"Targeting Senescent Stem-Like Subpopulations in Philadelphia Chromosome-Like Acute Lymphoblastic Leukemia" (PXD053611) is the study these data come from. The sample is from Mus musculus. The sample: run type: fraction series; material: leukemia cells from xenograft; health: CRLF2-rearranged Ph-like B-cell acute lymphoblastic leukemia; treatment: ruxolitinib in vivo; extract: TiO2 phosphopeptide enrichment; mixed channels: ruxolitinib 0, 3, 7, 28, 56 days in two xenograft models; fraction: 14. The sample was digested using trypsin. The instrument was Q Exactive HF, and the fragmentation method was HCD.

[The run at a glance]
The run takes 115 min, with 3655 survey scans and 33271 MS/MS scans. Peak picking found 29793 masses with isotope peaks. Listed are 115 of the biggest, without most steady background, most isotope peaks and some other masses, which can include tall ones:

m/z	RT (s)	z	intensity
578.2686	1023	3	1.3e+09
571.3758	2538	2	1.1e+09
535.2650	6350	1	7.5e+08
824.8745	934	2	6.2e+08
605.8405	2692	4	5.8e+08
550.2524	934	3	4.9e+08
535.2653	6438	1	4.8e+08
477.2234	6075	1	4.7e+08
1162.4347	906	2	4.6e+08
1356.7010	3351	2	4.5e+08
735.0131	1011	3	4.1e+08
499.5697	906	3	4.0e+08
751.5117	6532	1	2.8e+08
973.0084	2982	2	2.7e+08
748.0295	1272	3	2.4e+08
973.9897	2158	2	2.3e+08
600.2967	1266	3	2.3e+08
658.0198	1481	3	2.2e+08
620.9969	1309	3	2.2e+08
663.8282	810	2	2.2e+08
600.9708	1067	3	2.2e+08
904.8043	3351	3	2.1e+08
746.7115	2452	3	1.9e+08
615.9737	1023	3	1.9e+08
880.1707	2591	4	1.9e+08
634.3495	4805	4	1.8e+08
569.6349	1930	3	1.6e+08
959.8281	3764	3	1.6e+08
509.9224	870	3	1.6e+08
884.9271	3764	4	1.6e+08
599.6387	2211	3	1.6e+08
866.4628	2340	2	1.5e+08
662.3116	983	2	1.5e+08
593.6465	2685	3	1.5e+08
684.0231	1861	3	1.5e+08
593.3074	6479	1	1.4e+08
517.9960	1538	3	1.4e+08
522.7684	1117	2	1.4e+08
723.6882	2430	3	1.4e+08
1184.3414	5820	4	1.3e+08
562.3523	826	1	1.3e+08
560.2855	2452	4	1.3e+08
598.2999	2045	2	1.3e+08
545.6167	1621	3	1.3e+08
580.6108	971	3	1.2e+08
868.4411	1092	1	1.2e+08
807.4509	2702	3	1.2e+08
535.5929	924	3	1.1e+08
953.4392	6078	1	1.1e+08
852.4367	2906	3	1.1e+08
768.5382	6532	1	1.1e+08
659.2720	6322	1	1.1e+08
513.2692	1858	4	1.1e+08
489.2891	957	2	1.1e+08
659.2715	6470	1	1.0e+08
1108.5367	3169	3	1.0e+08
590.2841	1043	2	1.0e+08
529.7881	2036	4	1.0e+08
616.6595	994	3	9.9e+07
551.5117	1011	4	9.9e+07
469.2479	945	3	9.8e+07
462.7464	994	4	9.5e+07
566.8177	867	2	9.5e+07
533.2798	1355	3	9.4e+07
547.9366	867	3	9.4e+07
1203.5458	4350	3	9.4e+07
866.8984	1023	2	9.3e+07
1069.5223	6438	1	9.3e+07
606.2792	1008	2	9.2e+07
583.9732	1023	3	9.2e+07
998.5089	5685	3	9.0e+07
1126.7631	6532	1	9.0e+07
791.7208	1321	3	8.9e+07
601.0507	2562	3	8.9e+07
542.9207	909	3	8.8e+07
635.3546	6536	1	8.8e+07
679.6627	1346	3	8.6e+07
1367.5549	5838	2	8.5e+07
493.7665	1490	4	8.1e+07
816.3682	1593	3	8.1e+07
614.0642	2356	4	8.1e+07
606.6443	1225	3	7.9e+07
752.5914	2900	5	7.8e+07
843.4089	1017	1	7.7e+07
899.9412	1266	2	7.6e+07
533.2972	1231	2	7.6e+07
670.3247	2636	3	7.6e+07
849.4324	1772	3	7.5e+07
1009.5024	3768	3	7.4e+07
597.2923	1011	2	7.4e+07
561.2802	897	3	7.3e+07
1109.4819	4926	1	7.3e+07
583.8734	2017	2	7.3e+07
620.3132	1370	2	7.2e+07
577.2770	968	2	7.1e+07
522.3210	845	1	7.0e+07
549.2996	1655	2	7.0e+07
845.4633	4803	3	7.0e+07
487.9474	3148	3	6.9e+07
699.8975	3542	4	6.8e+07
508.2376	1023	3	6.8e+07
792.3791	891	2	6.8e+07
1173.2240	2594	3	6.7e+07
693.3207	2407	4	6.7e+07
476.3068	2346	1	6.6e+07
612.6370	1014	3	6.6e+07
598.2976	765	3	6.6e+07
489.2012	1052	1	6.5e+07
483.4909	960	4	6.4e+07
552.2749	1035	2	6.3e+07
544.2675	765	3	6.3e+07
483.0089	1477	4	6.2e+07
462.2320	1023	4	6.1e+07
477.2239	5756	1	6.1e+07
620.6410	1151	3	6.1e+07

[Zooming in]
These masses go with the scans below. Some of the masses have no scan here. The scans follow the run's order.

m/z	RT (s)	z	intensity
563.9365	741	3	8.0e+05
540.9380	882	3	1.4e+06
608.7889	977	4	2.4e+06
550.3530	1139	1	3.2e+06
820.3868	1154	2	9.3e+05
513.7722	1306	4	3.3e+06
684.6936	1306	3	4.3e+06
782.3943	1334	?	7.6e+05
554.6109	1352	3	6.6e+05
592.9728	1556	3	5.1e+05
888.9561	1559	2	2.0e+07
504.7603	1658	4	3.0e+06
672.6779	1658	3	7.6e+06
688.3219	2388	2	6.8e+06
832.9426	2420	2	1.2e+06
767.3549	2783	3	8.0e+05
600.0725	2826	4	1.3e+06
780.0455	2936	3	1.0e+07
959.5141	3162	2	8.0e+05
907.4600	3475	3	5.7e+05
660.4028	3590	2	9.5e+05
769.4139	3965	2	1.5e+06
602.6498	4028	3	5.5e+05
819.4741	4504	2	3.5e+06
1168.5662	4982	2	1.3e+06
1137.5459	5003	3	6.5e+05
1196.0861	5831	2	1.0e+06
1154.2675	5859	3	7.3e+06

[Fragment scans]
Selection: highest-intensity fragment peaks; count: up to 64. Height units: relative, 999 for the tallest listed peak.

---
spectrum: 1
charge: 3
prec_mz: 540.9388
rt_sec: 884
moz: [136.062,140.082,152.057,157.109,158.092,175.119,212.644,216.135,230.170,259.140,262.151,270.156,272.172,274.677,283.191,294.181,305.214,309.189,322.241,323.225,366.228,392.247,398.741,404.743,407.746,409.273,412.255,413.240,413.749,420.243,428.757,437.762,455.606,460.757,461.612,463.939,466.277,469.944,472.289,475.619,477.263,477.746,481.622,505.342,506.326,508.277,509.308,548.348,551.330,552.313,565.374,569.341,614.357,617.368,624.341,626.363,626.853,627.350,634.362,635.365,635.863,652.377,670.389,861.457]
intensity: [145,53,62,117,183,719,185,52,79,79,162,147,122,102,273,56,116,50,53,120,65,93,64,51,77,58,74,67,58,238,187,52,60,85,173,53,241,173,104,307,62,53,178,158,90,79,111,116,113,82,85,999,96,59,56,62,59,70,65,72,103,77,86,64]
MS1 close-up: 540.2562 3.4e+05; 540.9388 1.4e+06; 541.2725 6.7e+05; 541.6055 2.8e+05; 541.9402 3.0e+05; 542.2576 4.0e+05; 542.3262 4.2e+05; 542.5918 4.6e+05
Suggested sequence: [+304.2071]-SRS[+79.9663]RT[+79.9663]PPVTR - confident
Labelled peaks:
ion	m/z
y5+	569.341
y1+	175.119
y1-NH3+	158.092
y1-H2O+	157.109
b2+	548.348
whole tag	305.214
y5-H2O+	551.330
y4+	472.289
b2++	274.677
b1+	392.247
y5-NH3+	552.313
precursor-H3PO4+++	508.277
y2-NH3+	259.140
y6-H3PO4+	652.377
b3-H3PO4+	617.368
internal PPV	294.181
b5-H3PO4++	477.746
y7-H3PO4++	404.743
b3-H3PO4++	309.189

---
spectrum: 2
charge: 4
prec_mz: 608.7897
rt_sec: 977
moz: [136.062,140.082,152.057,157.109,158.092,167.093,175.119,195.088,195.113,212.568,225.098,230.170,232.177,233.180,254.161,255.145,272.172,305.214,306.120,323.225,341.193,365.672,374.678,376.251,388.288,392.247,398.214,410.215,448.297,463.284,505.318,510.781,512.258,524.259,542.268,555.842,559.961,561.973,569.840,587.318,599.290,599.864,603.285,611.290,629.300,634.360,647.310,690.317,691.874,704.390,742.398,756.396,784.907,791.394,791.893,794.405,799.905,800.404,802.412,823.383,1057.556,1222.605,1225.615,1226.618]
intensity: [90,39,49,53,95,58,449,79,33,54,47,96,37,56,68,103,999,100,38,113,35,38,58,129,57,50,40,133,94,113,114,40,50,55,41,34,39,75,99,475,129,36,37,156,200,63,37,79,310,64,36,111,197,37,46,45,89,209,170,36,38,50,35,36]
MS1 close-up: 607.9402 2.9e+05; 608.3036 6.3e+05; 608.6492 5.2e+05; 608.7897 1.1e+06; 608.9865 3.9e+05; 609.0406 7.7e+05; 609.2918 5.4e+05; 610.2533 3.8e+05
Suggested sequence: [+304.2071]-ASK[+304.2071]NEEDEGHSNSS[+79.9663]PR - probable
Labelled peaks:
ion	m/z
y2+	272.172
y1+	175.119
b7++	691.874
y6-H3PO4+	629.300
b9++	784.907
b1+	376.251
b4++	505.318
b2+	463.284
b8++	756.396
y2-NH3+	255.145
whole tag	305.214
b5++	569.840
y1-NH3+	158.092
b3++	448.297
internal GH	195.088
y2-H2O+	254.161
b6++	634.360
internal GH-CO	167.093
y1-H2O+	157.109
internal HS	225.098
y5-H3PO4+	542.268
y8-H3PO4+	823.383
y3-H3PO4+	341.193

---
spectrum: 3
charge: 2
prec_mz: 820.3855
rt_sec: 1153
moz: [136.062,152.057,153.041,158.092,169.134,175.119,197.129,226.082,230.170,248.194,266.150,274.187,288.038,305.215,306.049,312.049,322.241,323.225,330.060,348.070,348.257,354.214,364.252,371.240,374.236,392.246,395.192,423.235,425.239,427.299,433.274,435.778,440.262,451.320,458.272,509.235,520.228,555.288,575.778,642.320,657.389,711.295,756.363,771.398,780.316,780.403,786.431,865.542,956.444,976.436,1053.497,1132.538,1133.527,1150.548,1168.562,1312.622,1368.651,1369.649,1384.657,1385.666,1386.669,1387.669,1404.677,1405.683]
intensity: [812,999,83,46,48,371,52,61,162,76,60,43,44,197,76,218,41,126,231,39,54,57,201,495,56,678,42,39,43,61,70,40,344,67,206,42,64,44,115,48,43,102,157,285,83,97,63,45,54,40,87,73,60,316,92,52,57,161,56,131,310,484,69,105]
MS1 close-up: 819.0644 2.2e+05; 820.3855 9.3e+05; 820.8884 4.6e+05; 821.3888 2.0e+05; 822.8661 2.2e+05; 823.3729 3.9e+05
Suggested sequence: [+304.2071]-SPPAENSDS[+79.9663]PVR - probable or [+304.2071]-SPPAENS[+79.9663]DSPVR - unlikely
Too few site-determining ions to place the modification firmly.
Labelled peaks for the first candidate:
ion	m/z
b1+	392.246
y3+	371.240
y1+	175.119
y4-H3PO4+	440.262
y11-H3PO4+	1150.548
precursor-H3PO4++	771.398
a1+	364.252
whole tag	305.215
y7-H3PO4+	756.363
y11-H3PO4++	575.778
y10-H3PO4+	1053.497
y4-H2O+	520.228
b5+	786.431
internal PPA	266.150
y3-NH3+	354.214
y9-H3PO4+	956.444
y6-H3PO4+	642.320
y1-NH3+	158.092
y5-H3PO4+	555.288
b4+	657.389
y2+	274.187
internal PPAE	395.192
internal PPAEN	509.235

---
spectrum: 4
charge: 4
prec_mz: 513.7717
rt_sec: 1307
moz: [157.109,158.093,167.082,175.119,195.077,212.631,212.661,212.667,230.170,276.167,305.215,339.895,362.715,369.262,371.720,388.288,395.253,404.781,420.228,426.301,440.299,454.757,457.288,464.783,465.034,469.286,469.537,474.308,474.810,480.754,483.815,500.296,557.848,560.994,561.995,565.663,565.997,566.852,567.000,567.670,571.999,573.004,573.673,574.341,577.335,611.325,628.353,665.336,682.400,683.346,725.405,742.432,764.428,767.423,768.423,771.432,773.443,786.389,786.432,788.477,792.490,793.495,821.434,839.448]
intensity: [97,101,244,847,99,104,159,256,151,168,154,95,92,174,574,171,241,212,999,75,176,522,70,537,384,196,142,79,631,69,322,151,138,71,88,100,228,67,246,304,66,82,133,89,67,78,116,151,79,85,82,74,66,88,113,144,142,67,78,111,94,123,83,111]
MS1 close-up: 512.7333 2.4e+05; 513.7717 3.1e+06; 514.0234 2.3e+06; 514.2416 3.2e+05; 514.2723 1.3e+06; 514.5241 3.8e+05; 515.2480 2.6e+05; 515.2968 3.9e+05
Suggested sequence: [+304.2071]-K[+304.2071]AAS[+79.9663]PS[+79.9663]PQSVRR - confident
Labelled peaks:
ion	m/z
y1+	175.119
b4-H3PO4++	474.810
y6++	371.720
y8-H3PO4++	454.757
b2++	404.781
b3++	440.299
b1++	369.262
whole tag	305.215
y4-NH3+	500.296
y5-NH3+	628.353
y1-NH3+	158.093
y1-H2O+	157.109
y6-H2O++	362.715
y6-NH3+	725.405
y6+	742.432

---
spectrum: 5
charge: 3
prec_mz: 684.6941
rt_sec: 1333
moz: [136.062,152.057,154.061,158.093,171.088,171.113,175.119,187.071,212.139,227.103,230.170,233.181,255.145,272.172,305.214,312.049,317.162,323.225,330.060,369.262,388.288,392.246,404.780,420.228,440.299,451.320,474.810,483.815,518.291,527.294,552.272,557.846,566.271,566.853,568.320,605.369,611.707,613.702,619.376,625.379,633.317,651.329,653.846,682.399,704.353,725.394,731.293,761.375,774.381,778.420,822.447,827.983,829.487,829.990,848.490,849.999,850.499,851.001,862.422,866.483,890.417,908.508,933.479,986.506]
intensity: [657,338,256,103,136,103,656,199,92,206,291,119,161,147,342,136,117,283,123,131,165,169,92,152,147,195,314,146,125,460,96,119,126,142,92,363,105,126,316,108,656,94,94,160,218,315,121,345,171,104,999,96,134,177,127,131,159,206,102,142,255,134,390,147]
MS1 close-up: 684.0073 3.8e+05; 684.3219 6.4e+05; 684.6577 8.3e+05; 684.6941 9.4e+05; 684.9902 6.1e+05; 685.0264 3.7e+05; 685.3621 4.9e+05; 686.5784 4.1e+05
The same neutral mass as scan 4, at another charge and at about the same time. Recurring here: scan 4's b1++, b2++, b3++ and y1+.
Suggested sequence: [+304.2071]-K[+304.2071]AAS[+79.9663]PS[+79.9663]PQSVRR - possible or [+304.2071]-K[+304.2071]AAS[+79.9663]PSPQS[+79.9663]VRR - possible or [+304.2071]-K[+304.2071]AASPS[+79.9663]PQS[+79.9663]VRR - unlikely
Too few site-determining ions to place the modification firmly.
Labelled peaks for the first candidate:
ion	m/z
y1+	175.119
whole tag	305.214
b4-H3PO4++	474.810
b7++	704.353
b3++	440.299
y8-H3PO4+	908.508
b1++	369.262
y1-NH3+	158.093
b2++	404.780

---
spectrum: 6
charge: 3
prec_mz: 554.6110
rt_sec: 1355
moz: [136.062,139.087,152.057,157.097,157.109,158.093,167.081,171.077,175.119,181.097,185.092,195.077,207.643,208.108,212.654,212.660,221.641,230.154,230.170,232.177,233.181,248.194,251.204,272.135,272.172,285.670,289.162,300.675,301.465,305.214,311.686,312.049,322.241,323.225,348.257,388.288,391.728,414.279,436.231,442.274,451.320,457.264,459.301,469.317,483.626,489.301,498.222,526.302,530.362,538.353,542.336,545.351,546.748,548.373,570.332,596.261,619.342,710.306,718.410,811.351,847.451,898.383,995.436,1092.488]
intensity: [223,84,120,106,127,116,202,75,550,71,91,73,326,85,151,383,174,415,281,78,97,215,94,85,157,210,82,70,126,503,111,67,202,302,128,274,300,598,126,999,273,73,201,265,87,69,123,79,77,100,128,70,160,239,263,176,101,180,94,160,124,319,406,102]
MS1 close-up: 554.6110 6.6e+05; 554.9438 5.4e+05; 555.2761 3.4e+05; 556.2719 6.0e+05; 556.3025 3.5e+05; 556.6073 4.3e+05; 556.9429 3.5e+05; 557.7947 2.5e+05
Suggested sequence: [+304.2071]-HQPPSTNC[+57.0215]FGGR - confident
Labelled peaks:
ion	m/z
b1+	442.274
a1+	414.279
y1+	175.119
whole tag	305.214
y9+	995.436
y8+	898.383
b2+	570.332
b2++	285.670
internal PS-H2O	167.081
y6+	710.306
y5+	596.261
b1++	221.641
y7+	811.351
y10++	546.748
a2+	542.336
y1-H2O+	157.109
y4+	436.231
y9++	498.222
y1-NH3+	158.093
internal PS-CO	157.097
y10+	1092.488
internal PS	185.092
y3-NH3+	272.135
y3+	289.162

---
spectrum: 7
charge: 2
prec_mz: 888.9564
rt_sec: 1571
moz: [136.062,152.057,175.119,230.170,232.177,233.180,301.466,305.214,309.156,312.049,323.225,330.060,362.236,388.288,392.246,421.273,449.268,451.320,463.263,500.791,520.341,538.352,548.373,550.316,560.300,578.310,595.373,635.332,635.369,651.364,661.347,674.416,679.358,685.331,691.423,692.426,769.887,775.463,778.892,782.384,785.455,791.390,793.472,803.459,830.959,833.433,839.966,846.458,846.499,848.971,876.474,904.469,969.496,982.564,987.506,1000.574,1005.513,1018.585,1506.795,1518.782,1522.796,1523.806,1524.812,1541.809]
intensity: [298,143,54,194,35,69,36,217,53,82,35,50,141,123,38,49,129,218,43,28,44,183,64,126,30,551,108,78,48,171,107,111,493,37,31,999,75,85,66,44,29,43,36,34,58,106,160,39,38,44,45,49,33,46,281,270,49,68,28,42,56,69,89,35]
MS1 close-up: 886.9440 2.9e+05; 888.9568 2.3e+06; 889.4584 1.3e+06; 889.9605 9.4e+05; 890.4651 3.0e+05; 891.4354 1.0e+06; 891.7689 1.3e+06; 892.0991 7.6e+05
Suggested sequence: [+304.2071]-GSETPGAT[+79.9663]PGSK[+304.2071] - confident
Labelled peaks:
ion	m/z
y4+	692.426
b3+	578.310
b4+	679.358
b8-H3PO4+	987.506
y8-H3PO4+	1000.574
y1+	451.320
whole tag	305.214
y2+	538.352
a4+	651.364
precursor-H3PO4++	839.966
b1+	362.236
b2+	449.268
a3+	550.316
y4-H2O+	674.416
y3+	595.373
b4-H2O+	661.347
b6+	833.433
y5-H3PO4+	775.463
a2+	421.273
b7+	904.469
a7+	876.474
y2-H2O+	520.341
y6-H3PO4+	846.499
b3-H2O+	560.300
y8-H3PO4++	500.791

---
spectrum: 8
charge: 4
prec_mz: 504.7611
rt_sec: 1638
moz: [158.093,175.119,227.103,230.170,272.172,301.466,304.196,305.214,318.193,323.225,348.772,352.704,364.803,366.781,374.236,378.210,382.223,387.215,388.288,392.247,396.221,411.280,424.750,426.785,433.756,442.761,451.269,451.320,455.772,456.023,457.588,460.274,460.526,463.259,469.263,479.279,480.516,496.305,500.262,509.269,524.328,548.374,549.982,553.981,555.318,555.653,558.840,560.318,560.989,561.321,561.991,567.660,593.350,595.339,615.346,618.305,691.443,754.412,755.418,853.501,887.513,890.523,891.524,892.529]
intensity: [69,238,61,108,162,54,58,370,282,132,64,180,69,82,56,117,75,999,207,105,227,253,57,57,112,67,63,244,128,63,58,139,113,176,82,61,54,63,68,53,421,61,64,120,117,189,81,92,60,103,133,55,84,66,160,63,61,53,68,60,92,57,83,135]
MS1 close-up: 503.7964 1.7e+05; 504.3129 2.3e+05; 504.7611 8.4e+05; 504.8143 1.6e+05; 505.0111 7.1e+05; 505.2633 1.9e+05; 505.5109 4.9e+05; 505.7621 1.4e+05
Suggested sequence: [+304.2071]-SSRS[+79.9663]S[+79.9663]PELTRK[+304.2071] - probable
Labelled peaks:
ion	m/z
y6++	524.328
whole tag	305.214
b3++	318.193
y4++	411.280
y1+	451.320
b4-H3PO4++	352.704
b1+	392.247
y7-H3PO4++	558.840
precursor-H2O++++	500.262
y3-NH3+	691.443
b2+	479.279

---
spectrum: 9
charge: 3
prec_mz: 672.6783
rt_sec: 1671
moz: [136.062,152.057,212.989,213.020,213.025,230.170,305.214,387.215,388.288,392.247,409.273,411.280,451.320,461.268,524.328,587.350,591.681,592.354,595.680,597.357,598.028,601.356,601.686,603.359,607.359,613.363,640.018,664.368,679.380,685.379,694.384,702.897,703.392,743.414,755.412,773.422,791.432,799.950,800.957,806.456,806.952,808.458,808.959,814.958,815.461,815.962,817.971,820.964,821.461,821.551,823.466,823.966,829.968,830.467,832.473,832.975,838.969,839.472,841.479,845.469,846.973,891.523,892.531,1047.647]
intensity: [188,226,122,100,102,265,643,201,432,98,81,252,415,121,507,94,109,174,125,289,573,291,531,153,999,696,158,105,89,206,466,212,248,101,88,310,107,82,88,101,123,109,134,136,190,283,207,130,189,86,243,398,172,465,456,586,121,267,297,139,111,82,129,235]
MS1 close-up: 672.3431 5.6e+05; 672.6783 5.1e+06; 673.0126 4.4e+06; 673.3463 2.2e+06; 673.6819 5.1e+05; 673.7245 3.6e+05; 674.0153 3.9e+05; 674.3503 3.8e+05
The same neutral mass as scan 8, at another charge. A modification may sit on another residue here, which would move the fragments between the two sites. Shared peaks include that scan's b1+, y1+, y4++ and y6++.
Suggested sequence: [+304.2071]-SS[+79.9663]RSS[+79.9663]PELTRK[+304.2071] - possible or [+304.2071]-SSRS[+79.9663]S[+79.9663]PELTRK[+304.2071] - unlikely or [+304.2071]-SS[+79.9663]RS[+79.9663]SPELTRK[+304.2071] - unlikely
Too few site-determining ions to place the modification firmly.
Labelled peaks for the first candidate:
ion	m/z
whole tag	305.214
y6++	524.328
y1+	451.320
y4++	411.280
y6+	1047.647
precursor-H3PO4+++	640.018
b2-H3PO4+	461.268
b1+	392.247
y4+	821.551

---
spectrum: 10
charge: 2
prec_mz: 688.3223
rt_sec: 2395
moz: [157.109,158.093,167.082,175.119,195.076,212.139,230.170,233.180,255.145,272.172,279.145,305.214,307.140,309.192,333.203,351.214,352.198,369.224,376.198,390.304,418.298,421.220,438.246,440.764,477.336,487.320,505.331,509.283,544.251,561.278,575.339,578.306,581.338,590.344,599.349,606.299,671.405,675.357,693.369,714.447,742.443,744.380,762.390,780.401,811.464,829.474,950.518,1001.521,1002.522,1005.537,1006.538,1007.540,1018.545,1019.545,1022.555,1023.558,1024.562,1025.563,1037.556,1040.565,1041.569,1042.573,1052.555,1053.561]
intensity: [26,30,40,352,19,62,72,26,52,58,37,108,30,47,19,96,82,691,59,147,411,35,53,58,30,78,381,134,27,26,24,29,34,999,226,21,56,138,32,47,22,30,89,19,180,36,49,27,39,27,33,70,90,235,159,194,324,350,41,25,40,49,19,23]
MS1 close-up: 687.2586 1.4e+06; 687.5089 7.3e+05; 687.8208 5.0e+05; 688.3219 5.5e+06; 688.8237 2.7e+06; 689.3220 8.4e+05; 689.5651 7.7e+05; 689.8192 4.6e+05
Suggested sequence: [+304.2071]-LSPS[+79.9663]AS[+79.9663]PPR - likely or [+304.2071]-LS[+79.9663]PSAS[+79.9663]PPR - unlikely
Too few site-determining ions to place the modification firmly.
Labelled peaks for the first candidate:
ion	m/z
y3+	369.224
b1+	418.298
b2+	505.331
y1+	175.119
a1+	390.304
y5-H3PO4+	509.283
whole tag	305.214
y3-H2O+	351.214
y3-NH3+	352.198
b2-H2O+	487.320
y2+	272.172
b4-H3PO4+	671.405
y4-H3PO4+	438.246
y2-NH3+	255.145
a2+	477.336
y1-NH3+	158.093
y1-H2O+	157.109
b5-H3PO4+	742.443

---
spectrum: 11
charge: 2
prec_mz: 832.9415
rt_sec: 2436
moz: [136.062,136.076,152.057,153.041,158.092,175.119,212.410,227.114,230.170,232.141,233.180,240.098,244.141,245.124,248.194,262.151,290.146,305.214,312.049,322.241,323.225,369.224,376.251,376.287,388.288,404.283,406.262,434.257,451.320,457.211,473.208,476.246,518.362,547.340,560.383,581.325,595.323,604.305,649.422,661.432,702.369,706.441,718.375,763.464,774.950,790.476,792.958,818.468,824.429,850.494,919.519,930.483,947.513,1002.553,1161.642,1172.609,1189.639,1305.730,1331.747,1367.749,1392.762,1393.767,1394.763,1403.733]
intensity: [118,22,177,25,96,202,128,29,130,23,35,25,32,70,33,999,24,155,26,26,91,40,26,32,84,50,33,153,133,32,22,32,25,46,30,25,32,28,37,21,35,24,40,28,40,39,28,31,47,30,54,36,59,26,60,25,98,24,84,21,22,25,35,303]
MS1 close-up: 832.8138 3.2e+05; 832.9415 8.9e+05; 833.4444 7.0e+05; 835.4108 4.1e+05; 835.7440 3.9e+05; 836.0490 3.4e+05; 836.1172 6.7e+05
Suggested sequence: [+304.2071]-VREEEIEVDSR - confident
Labelled peaks:
ion	m/z
y2+	262.151
b9+	1403.733
y1+	175.119
whole tag	305.214
b7+	1189.639
y1-NH3+	158.092
y2-NH3+	245.124
a7+	1161.642
b5+	947.513
a5+	919.519
b1+	404.283
precursor-NH3++	824.429
y6+	718.375
a4+	790.476
b5-NH3+	930.483
b9++	702.369
y2-H2O+	244.141
b7++	595.323
a1+	376.287
y4+	476.246
b4+	818.468
b2+	560.383
b7-NH3+	1172.609
a3+	661.432

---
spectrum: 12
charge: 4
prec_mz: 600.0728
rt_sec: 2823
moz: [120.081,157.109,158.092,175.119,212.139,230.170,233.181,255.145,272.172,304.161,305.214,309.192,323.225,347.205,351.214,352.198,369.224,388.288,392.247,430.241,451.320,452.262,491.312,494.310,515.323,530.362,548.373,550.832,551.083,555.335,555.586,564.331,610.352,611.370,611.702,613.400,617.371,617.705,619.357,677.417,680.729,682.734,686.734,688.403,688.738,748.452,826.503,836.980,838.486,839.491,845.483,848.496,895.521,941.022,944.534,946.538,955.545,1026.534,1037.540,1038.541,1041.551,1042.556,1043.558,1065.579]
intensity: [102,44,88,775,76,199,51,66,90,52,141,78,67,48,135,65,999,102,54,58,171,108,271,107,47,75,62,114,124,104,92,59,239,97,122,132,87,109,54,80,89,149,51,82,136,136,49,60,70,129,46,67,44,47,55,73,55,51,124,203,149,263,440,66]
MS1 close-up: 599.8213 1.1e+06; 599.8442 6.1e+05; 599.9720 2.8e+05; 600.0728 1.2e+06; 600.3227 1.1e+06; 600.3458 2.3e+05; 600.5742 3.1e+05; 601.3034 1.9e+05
Suggested sequence: [+304.2071]-SYK[+304.2071]YS[+79.9663]PK[+304.2071]T[+79.9663]PPR as its M+1 isotope - likely
Labelled peaks:
ion	m/z
y3+	369.224
y1+	175.119
y6-H3PO4++	491.312
b5-H3PO4++	610.352
whole tag	305.214
y3-H2O+	351.214
y4-H3PO4+	452.262
b3++	494.310
y2+	272.172
y1-NH3+	158.092
y2-NH3+	255.145
y3-NH3+	352.198
b1+	392.247
y1-H2O+	157.109

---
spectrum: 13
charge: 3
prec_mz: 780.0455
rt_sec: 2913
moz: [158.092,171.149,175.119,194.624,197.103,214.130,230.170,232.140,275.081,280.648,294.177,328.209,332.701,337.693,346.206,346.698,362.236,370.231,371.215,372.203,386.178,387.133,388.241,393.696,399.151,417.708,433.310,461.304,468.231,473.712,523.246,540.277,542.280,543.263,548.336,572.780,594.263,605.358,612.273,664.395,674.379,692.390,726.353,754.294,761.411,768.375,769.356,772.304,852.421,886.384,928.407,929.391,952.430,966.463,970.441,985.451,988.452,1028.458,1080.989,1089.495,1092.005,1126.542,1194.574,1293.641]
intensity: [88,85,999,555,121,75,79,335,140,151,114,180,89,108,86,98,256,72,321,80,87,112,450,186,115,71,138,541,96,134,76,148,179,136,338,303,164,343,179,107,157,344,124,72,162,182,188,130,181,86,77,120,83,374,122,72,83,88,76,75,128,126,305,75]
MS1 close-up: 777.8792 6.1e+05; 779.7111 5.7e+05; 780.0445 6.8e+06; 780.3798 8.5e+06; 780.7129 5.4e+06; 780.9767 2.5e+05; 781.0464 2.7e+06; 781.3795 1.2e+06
Suggested sequence: [+304.2071]-GVSGSC[+57.0215]NIDVVC[+57.0215]PEGDGRR - confident
Labelled peaks:
ion	m/z
y1+	175.119
y3++	194.624
b2+	461.304
y3+	388.241
b7+	966.463
b5+	692.390
b4+	605.358
b3+	548.336
y3-NH3+	371.215
b9+	1194.574
y10++	572.780
b1+	362.236
y7-NH3+	769.356
y7++	393.696
y7-H2O+	768.375
b6+	852.421
internal PEGDGR	612.273
y5-H2O+	542.280
b5-H2O+	674.379
y5++	280.648
internal C[+57.0215]N	275.081
a2+	433.310
y5-NH3+	543.263
y8++	473.712
y10-H2O+	1126.542
y8-NH3+	929.391
internal PEGD	399.151
internal C[+57.0215]PE	387.133
a5+	664.395
y9-NH3+	1028.458
y1-NH3+	158.092
internal GDGR	386.178
y8-H2O+	928.407
y9++	523.246
b10+	1293.641
internal GR	214.130
y3-H2O+	370.231

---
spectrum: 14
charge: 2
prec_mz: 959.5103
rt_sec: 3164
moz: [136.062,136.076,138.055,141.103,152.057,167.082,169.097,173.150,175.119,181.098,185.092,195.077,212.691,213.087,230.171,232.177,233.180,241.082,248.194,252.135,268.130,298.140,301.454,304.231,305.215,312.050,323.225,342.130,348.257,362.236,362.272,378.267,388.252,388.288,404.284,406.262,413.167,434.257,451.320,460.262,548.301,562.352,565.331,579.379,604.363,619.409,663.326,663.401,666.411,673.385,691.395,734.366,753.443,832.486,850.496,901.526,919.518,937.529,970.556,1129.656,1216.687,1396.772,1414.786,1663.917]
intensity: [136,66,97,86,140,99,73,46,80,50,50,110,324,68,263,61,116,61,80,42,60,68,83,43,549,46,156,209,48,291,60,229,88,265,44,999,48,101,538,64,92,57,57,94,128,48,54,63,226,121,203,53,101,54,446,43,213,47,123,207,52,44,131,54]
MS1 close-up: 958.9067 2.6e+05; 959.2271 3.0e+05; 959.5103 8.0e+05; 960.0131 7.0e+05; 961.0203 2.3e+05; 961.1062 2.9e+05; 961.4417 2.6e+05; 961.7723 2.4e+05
Suggested sequence: [+304.2071]-TPTSPLS[+79.9663]PSSQK[+304.2071] - confident
Labelled peaks:
ion	m/z
b1+	406.262
whole tag	305.215
y1+	451.320
y5+	850.496
a1+	378.267
y3+	666.411
y6-H3PO4+	919.518
y8-H3PO4+	1129.656
b4+	691.395
y11-H3PO4+	1414.786
b3+	604.363
b7-H3PO4+	970.556
b4-H2O+	673.385
y4+	753.443
internal SP-H2O	167.082
y2+	579.379
y6-H3PO4++	460.262
a4+	663.401
y8-H3PO4++	565.331
y2-NH3+	562.352
y5-H2O+	832.486
y9-H3PO4+	1216.687
internal SP	185.092
b6+	901.526

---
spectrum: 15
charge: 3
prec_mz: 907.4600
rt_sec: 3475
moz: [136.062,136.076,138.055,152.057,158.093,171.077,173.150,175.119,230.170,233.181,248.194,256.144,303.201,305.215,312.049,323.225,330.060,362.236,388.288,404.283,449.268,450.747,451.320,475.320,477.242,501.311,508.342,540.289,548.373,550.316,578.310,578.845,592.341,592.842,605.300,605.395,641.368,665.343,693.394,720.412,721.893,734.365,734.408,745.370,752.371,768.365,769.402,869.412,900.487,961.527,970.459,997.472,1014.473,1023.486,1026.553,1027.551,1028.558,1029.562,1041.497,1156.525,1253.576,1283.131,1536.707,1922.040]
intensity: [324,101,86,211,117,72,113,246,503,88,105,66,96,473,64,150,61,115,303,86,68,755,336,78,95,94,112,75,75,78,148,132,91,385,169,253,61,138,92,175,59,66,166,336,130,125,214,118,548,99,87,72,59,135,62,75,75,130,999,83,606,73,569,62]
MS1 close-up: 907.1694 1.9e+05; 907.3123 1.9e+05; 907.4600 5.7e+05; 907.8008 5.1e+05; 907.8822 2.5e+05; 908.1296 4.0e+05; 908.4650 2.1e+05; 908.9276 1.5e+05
Suggested sequence: [+304.2071]-GSESSK[+304.2071]PWPDATTYGAGSASR - probable
Labelled peaks:
ion	m/z
y11+	1041.497
y13+	1253.576
y15+	1536.707
whole tag	305.215
b6++	592.842
y1+	175.119
y7+	605.300
b8++	734.408
b3+	578.310
b4+	665.343
y11-H2O+	1023.486
b5+	752.371
y8+	768.365
y9+	869.412
y1-NH3+	158.093
b1+	362.236
Imm-Y	136.076
y5+	477.242
y10+	970.459
y12+	1156.525
a3+	550.316
b2+	449.268
b5-H2O+	734.365
b7++	641.368

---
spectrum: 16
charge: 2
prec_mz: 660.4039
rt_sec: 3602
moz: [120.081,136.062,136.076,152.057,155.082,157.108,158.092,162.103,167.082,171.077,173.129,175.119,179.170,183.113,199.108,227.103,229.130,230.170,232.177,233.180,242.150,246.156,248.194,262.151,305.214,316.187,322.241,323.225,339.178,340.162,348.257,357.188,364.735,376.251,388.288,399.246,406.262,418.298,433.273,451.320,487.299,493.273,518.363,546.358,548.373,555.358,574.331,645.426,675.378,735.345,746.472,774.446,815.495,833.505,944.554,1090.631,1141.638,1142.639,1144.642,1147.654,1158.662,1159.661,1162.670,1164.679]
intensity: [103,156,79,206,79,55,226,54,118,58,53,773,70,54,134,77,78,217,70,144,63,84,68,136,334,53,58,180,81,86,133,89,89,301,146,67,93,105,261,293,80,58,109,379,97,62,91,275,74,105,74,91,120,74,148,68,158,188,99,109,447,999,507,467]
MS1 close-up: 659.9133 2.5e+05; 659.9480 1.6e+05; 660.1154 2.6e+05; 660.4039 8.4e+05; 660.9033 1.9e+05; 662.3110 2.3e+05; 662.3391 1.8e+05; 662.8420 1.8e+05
Suggested sequence: [+304.2071]-AGIVTSLQAR - confident
Labelled peaks:
ion	m/z
y1+	175.119
b3+	546.358
whole tag	305.214
b1+	376.251
b4+	645.426
b2+	433.273
y1-NH3+	158.092
y9+	944.554
a1+	348.257
b6-H2O+	815.495
a3+	518.363
y5+	574.331
y7+	774.446
y3-NH3+	357.188
y2+	246.156
y4+	487.299
y2-NH3+	229.130
y6+	675.378
b6+	833.505
b5+	746.472
y1-H2O+	157.108

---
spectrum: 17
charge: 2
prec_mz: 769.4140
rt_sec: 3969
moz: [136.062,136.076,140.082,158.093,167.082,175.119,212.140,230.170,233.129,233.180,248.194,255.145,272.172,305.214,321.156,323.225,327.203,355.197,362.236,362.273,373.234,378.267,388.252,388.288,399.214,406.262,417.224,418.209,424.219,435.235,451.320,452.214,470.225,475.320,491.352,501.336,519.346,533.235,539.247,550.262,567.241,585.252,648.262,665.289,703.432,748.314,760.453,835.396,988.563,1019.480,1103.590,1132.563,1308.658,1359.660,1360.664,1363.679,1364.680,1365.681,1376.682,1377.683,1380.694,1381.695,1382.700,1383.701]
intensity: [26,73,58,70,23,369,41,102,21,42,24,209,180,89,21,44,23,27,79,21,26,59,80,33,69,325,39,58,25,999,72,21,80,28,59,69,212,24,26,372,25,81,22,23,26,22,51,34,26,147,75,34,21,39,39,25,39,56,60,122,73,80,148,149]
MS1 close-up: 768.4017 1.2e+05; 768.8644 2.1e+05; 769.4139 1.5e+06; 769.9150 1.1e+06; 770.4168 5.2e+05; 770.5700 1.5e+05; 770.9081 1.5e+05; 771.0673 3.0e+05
Suggested sequence: [+304.2071]-TLPSGLDDYPR - confident
Labelled peaks:
ion	m/z
y3+	435.235
y4+	550.262
y1+	175.119
b1+	406.262
b2+	519.346
y2-NH3+	255.145
y2+	272.172
y9+	1019.480
whole tag	305.214
internal PSGLDD	585.252
internal PSGLD	470.225
b8+	1103.590
Imm-Y	136.076
y1-NH3+	158.093
b2-H2O+	501.336
a1+	378.267
a2+	491.352
b5+	760.453
y3-H2O+	417.224
y10+	1132.563
y7+	835.396
internal LPSG	355.197
b4+	703.432
b7+	988.563
y4-NH3+	533.235
y5+	665.289
y5-NH3+	648.262

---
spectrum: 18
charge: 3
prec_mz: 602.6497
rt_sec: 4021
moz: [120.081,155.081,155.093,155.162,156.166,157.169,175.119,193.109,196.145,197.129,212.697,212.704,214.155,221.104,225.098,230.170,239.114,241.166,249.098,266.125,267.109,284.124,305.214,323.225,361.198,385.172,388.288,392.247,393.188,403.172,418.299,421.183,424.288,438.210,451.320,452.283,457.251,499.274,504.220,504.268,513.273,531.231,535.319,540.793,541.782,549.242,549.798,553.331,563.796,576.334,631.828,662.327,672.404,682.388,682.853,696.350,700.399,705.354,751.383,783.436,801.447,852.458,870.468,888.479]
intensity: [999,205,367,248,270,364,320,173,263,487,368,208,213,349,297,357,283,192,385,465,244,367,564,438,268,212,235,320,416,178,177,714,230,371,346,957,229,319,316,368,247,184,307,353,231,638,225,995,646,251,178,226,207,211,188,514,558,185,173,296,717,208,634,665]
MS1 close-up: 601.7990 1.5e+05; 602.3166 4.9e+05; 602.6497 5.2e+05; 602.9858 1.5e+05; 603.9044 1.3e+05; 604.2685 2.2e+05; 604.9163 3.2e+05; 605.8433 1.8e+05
Suggested sequence: [+304.2071]-FTFTSHTPGEHQI - probable
Labelled peaks:
ion	m/z
Imm-F	120.081
b2+	553.331
b1+	452.283
b4+	801.447
internal PGEH	421.183
b5+	888.479
b7++	563.796
internal PGEHQ	549.242
b5-H2O+	870.468
whole tag	305.214
b3+	700.399
b10-H2O++	696.350
internal HTPG	393.188
b6-H2O++	504.268
internal PGE	284.124
b2-H2O+	535.319
b4-H2O+	783.436
b6++	513.273
a1+	424.288
y6-H2O+	662.327
internal TPGE	385.172
b3-H2O+	682.388
a3+	672.404
b10++	705.354
b9-H2O++	631.828

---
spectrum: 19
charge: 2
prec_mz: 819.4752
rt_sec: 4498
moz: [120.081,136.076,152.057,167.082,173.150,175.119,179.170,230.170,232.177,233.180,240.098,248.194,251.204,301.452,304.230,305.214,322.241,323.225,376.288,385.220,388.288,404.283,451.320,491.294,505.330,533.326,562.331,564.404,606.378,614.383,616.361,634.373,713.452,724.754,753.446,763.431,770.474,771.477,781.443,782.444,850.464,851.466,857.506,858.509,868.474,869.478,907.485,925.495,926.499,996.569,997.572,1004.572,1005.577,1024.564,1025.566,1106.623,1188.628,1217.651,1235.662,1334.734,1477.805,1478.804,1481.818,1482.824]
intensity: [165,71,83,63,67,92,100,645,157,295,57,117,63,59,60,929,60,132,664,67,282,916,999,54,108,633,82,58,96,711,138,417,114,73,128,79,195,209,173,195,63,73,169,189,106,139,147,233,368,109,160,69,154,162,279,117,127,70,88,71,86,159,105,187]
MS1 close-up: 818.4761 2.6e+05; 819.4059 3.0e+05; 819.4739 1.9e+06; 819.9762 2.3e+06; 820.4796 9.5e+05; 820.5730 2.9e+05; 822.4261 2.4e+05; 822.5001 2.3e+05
Suggested sequence: [+304.2071]-VETFSGVYK[+304.2071] - confident
Labelled peaks:
ion	m/z
y1+	451.320
whole tag	305.214
b1+	404.283
y2+	614.383
a1+	376.288
b2+	533.326
b3+	634.373
b6+	925.495
y4+	770.474
b4+	781.443
y5+	857.506
Imm-F	120.081
b7+	1024.564
b6-H2O+	907.485
b3-H2O+	616.361
y4-NH3+	753.446
y3+	713.452
a7+	996.569
a2+	505.330
b5+	868.474
a3+	606.378
b4-H2O+	763.431
Imm-Y	136.076
y6+	1004.572
b5-H2O+	850.464

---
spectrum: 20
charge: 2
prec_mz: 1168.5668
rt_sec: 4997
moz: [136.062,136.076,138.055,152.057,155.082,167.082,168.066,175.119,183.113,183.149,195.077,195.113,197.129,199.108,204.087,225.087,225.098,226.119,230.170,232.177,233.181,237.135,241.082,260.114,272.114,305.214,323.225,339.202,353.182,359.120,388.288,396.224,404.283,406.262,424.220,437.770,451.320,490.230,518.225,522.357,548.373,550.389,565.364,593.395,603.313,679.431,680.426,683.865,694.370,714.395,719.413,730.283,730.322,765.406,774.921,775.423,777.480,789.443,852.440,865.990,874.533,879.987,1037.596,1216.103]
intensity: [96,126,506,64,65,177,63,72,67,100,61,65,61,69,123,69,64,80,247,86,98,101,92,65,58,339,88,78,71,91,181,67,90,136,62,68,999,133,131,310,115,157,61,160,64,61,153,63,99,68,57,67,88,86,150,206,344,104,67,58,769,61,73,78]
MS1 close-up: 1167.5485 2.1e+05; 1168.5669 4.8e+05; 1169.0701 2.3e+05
Suggested sequence: no peptide assigned

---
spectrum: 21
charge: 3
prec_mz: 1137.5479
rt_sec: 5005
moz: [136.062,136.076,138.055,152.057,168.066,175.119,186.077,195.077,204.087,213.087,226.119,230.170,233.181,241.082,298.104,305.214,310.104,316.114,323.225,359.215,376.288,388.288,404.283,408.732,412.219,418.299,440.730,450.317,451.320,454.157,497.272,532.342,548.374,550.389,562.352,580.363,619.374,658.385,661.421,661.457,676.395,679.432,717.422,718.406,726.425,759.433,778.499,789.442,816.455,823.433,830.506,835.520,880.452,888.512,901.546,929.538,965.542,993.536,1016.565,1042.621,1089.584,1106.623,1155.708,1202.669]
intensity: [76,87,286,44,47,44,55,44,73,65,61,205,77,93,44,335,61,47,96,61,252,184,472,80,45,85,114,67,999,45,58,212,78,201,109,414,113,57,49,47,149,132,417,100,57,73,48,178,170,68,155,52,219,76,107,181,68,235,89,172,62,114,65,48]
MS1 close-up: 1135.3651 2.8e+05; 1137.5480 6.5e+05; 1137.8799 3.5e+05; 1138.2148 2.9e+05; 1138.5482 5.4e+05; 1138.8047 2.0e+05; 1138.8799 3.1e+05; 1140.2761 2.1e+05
Suggested sequence: [+304.2071]-VQSGM[+15.9949]GLILQGYES[+79.9663]GSEEEGEIHEK[+304.2071] - possible or [+304.2071]-VQSGM[+15.9949]GLILQGYESGS[+79.9663]EEEGEIHEK[+304.2071] - possible or [+304.2071]-VQSGM[+15.9949]GLILQGY[+79.9663]ESGSEEEGEIHEK[+304.2071] - unlikely
Too few site-determining ions to place the modification firmly.
Labelled peaks for the first candidate:
ion	m/z
y1+	451.320
b1+	404.283
y3+	717.422
y2+	580.363
whole tag	305.214
a1+	376.288
b7+	993.536
b6+	880.452
b2+	532.342
b7-CH4SO+	929.538
b8-CH4SO+	1042.621
b6-CH4SO+	816.455
y4+	830.506
b4+	676.395
b8+	1106.623
b3+	619.374
y2-H2O+	562.352
y6+	1016.565
Imm-Y	136.076
b5-CH4SO+	759.433
b5+	823.433
a7+	965.542
b9-CH4SO+	1155.708
y3++	359.215
b4-H2O+	658.385
b9-NH3+	1202.669
internal EEG	316.114
internal EEG-H2O	298.104

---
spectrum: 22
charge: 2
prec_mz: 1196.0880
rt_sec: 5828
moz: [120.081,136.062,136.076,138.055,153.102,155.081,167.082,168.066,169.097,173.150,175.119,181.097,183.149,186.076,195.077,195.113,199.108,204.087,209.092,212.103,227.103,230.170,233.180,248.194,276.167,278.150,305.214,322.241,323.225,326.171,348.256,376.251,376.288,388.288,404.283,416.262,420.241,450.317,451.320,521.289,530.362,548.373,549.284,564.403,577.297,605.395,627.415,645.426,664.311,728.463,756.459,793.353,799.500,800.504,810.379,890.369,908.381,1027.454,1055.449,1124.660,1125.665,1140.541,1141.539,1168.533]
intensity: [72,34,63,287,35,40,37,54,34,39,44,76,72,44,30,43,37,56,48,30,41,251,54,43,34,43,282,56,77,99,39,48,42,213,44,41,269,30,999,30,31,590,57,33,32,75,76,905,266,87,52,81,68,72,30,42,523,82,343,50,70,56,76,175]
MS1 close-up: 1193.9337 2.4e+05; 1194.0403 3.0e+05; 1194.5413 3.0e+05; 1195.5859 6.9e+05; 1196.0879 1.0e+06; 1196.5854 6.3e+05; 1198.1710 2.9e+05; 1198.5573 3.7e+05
Suggested sequence: [+304.2071]-DEDEDFLPLDAT[+79.9663]PPK[+304.2071] as its M+1 isotope - confident
Labelled peaks:
ion	m/z
y1+	451.320
y3+	645.426
y2+	548.373
b5+	908.381
b6+	1055.449
whole tag	305.214
b1+	420.241
b3+	664.311
b7+	1168.533
internal PLD	326.171
y4-H3PO4+	728.463
a6+	1027.454
b4+	793.353
y3-H2O+	627.415
a7+ M+1	1141.539
y5-H3PO4+ M+1	800.504
Imm-F	120.081
y8-H3PO4+ M+1	1125.665
y5-H3PO4+	799.500
b2+	549.284
a7+	1140.541
y8-H3PO4+	1124.660
internal PP	195.113
b5-H2O+	890.369
y2-H2O+	530.362
a2+	521.289

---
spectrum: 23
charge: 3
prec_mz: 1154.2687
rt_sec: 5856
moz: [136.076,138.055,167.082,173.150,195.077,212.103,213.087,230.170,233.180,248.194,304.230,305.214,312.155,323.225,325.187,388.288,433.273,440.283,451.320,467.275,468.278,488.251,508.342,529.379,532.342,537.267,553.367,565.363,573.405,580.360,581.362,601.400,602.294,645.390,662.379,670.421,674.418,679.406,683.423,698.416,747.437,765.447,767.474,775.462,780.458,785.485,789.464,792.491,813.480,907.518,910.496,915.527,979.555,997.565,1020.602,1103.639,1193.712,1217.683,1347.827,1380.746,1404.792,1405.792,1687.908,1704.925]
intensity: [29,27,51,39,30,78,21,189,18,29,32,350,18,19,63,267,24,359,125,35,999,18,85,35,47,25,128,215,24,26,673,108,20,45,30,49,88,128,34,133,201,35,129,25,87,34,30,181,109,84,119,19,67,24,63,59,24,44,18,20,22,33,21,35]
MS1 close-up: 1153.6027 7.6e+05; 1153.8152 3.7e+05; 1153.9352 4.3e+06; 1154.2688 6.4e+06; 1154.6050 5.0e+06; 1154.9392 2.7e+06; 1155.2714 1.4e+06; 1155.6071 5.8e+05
Suggested sequence: [+304.2071]-YLPS[+79.9663]PAK[+304.2071]PDPNLYNT[+79.9663]LDLNGGK[+304.2071] as its M+1 isotope - confident
Labelled peaks:
ion	m/z
b1+	468.278
b2+	581.362
a1+	440.283
whole tag	305.214
y3+	565.363
b4-H3PO4+	747.437
y5+	792.491
y4+	679.406
a2+	553.367
y1+	451.320
internal PAK[+304.2071]PD	813.480
internal PAK[+304.2071]	601.400
b7-H3PO4++	674.418
b9-H3PO4++	780.458
y2+	508.342
y6+	907.518
internal PN	212.103
y7+	1020.602
internal PNL	325.187
y8-H3PO4+	1103.639
internal K[+304.2071]PD	645.390
y9-H3PO4+	1217.683
y13-H3PO4+	1704.925
y4-NH3+	662.379
Imm-Y	136.076
internal PDPNL	537.267
y5-NH3+	775.462
internal PD	213.087
internal PNLYN	602.294
y10-H3PO4+	1380.746
b6-H3PO4+	915.527
b7-H3PO4+	1347.827
internal PNLY	488.251

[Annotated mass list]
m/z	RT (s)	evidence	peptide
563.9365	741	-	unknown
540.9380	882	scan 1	[+304.2071]-SRS[+79.9663]RT[+79.9663]PPVTR
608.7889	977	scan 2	[+304.2071]-ASK[+304.2071]NEEDEGHSNSS[+79.9663]PR
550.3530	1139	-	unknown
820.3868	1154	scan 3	[+304.2071]-SPPAENSDS[+79.9663]PVR (site uncertain)
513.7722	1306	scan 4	[+304.2071]-K[+304.2071]AAS[+79.9663]PS[+79.9663]PQSVRR
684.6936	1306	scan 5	[+304.2071]-K[+304.2071]AAS[+79.9663]PS[+79.9663]PQSVRR (site uncertain)
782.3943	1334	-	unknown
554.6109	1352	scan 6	[+304.2071]-HQPPSTNC[+57.0215]FGGR
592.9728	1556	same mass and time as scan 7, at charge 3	[+304.2071]-GSETPGAT[+79.9663]PGSK[+304.2071]
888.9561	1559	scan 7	[+304.2071]-GSETPGAT[+79.9663]PGSK[+304.2071]
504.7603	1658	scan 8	[+304.2071]-SSRS[+79.9663]S[+79.9663]PELTRK[+304.2071]
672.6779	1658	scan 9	[+304.2071]-SS[+79.9663]RSS[+79.9663]PELTRK[+304.2071] (site uncertain)
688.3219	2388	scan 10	[+304.2071]-LSPS[+79.9663]AS[+79.9663]PPR (site uncertain)
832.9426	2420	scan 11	[+304.2071]-VREEEIEVDSR
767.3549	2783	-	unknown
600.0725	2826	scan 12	[+304.2071]-SYK[+304.2071]YS[+79.9663]PK[+304.2071]T[+79.9663]PPR as its M+1 isotope (uncertain)
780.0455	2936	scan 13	[+304.2071]-GVSGSC[+57.0215]NIDVVC[+57.0215]PEGDGRR
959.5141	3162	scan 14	[+304.2071]-TPTSPLS[+79.9663]PSSQK[+304.2071]
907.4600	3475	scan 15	[+304.2071]-GSESSK[+304.2071]PWPDATTYGAGSASR
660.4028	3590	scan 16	[+304.2071]-AGIVTSLQAR
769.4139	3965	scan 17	[+304.2071]-TLPSGLDDYPR
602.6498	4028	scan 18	[+304.2071]-FTFTSHTPGEHQI
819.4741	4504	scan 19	[+304.2071]-VETFSGVYK[+304.2071]
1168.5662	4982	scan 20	unknown
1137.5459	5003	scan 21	[+304.2071]-VQSGM[+15.9949]GLILQGYES[+79.9663]GSEEEGEIHEK[+304.2071] (site uncertain)
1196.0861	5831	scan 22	[+304.2071]-DEDEDFLPLDAT[+79.9663]PPK[+304.2071] as its M+1 isotope
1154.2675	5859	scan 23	[+304.2071]-YLPS[+79.9663]PAK[+304.2071]PDPNLYNT[+79.9663]LDLNGGK[+304.2071] as its M+1 isotope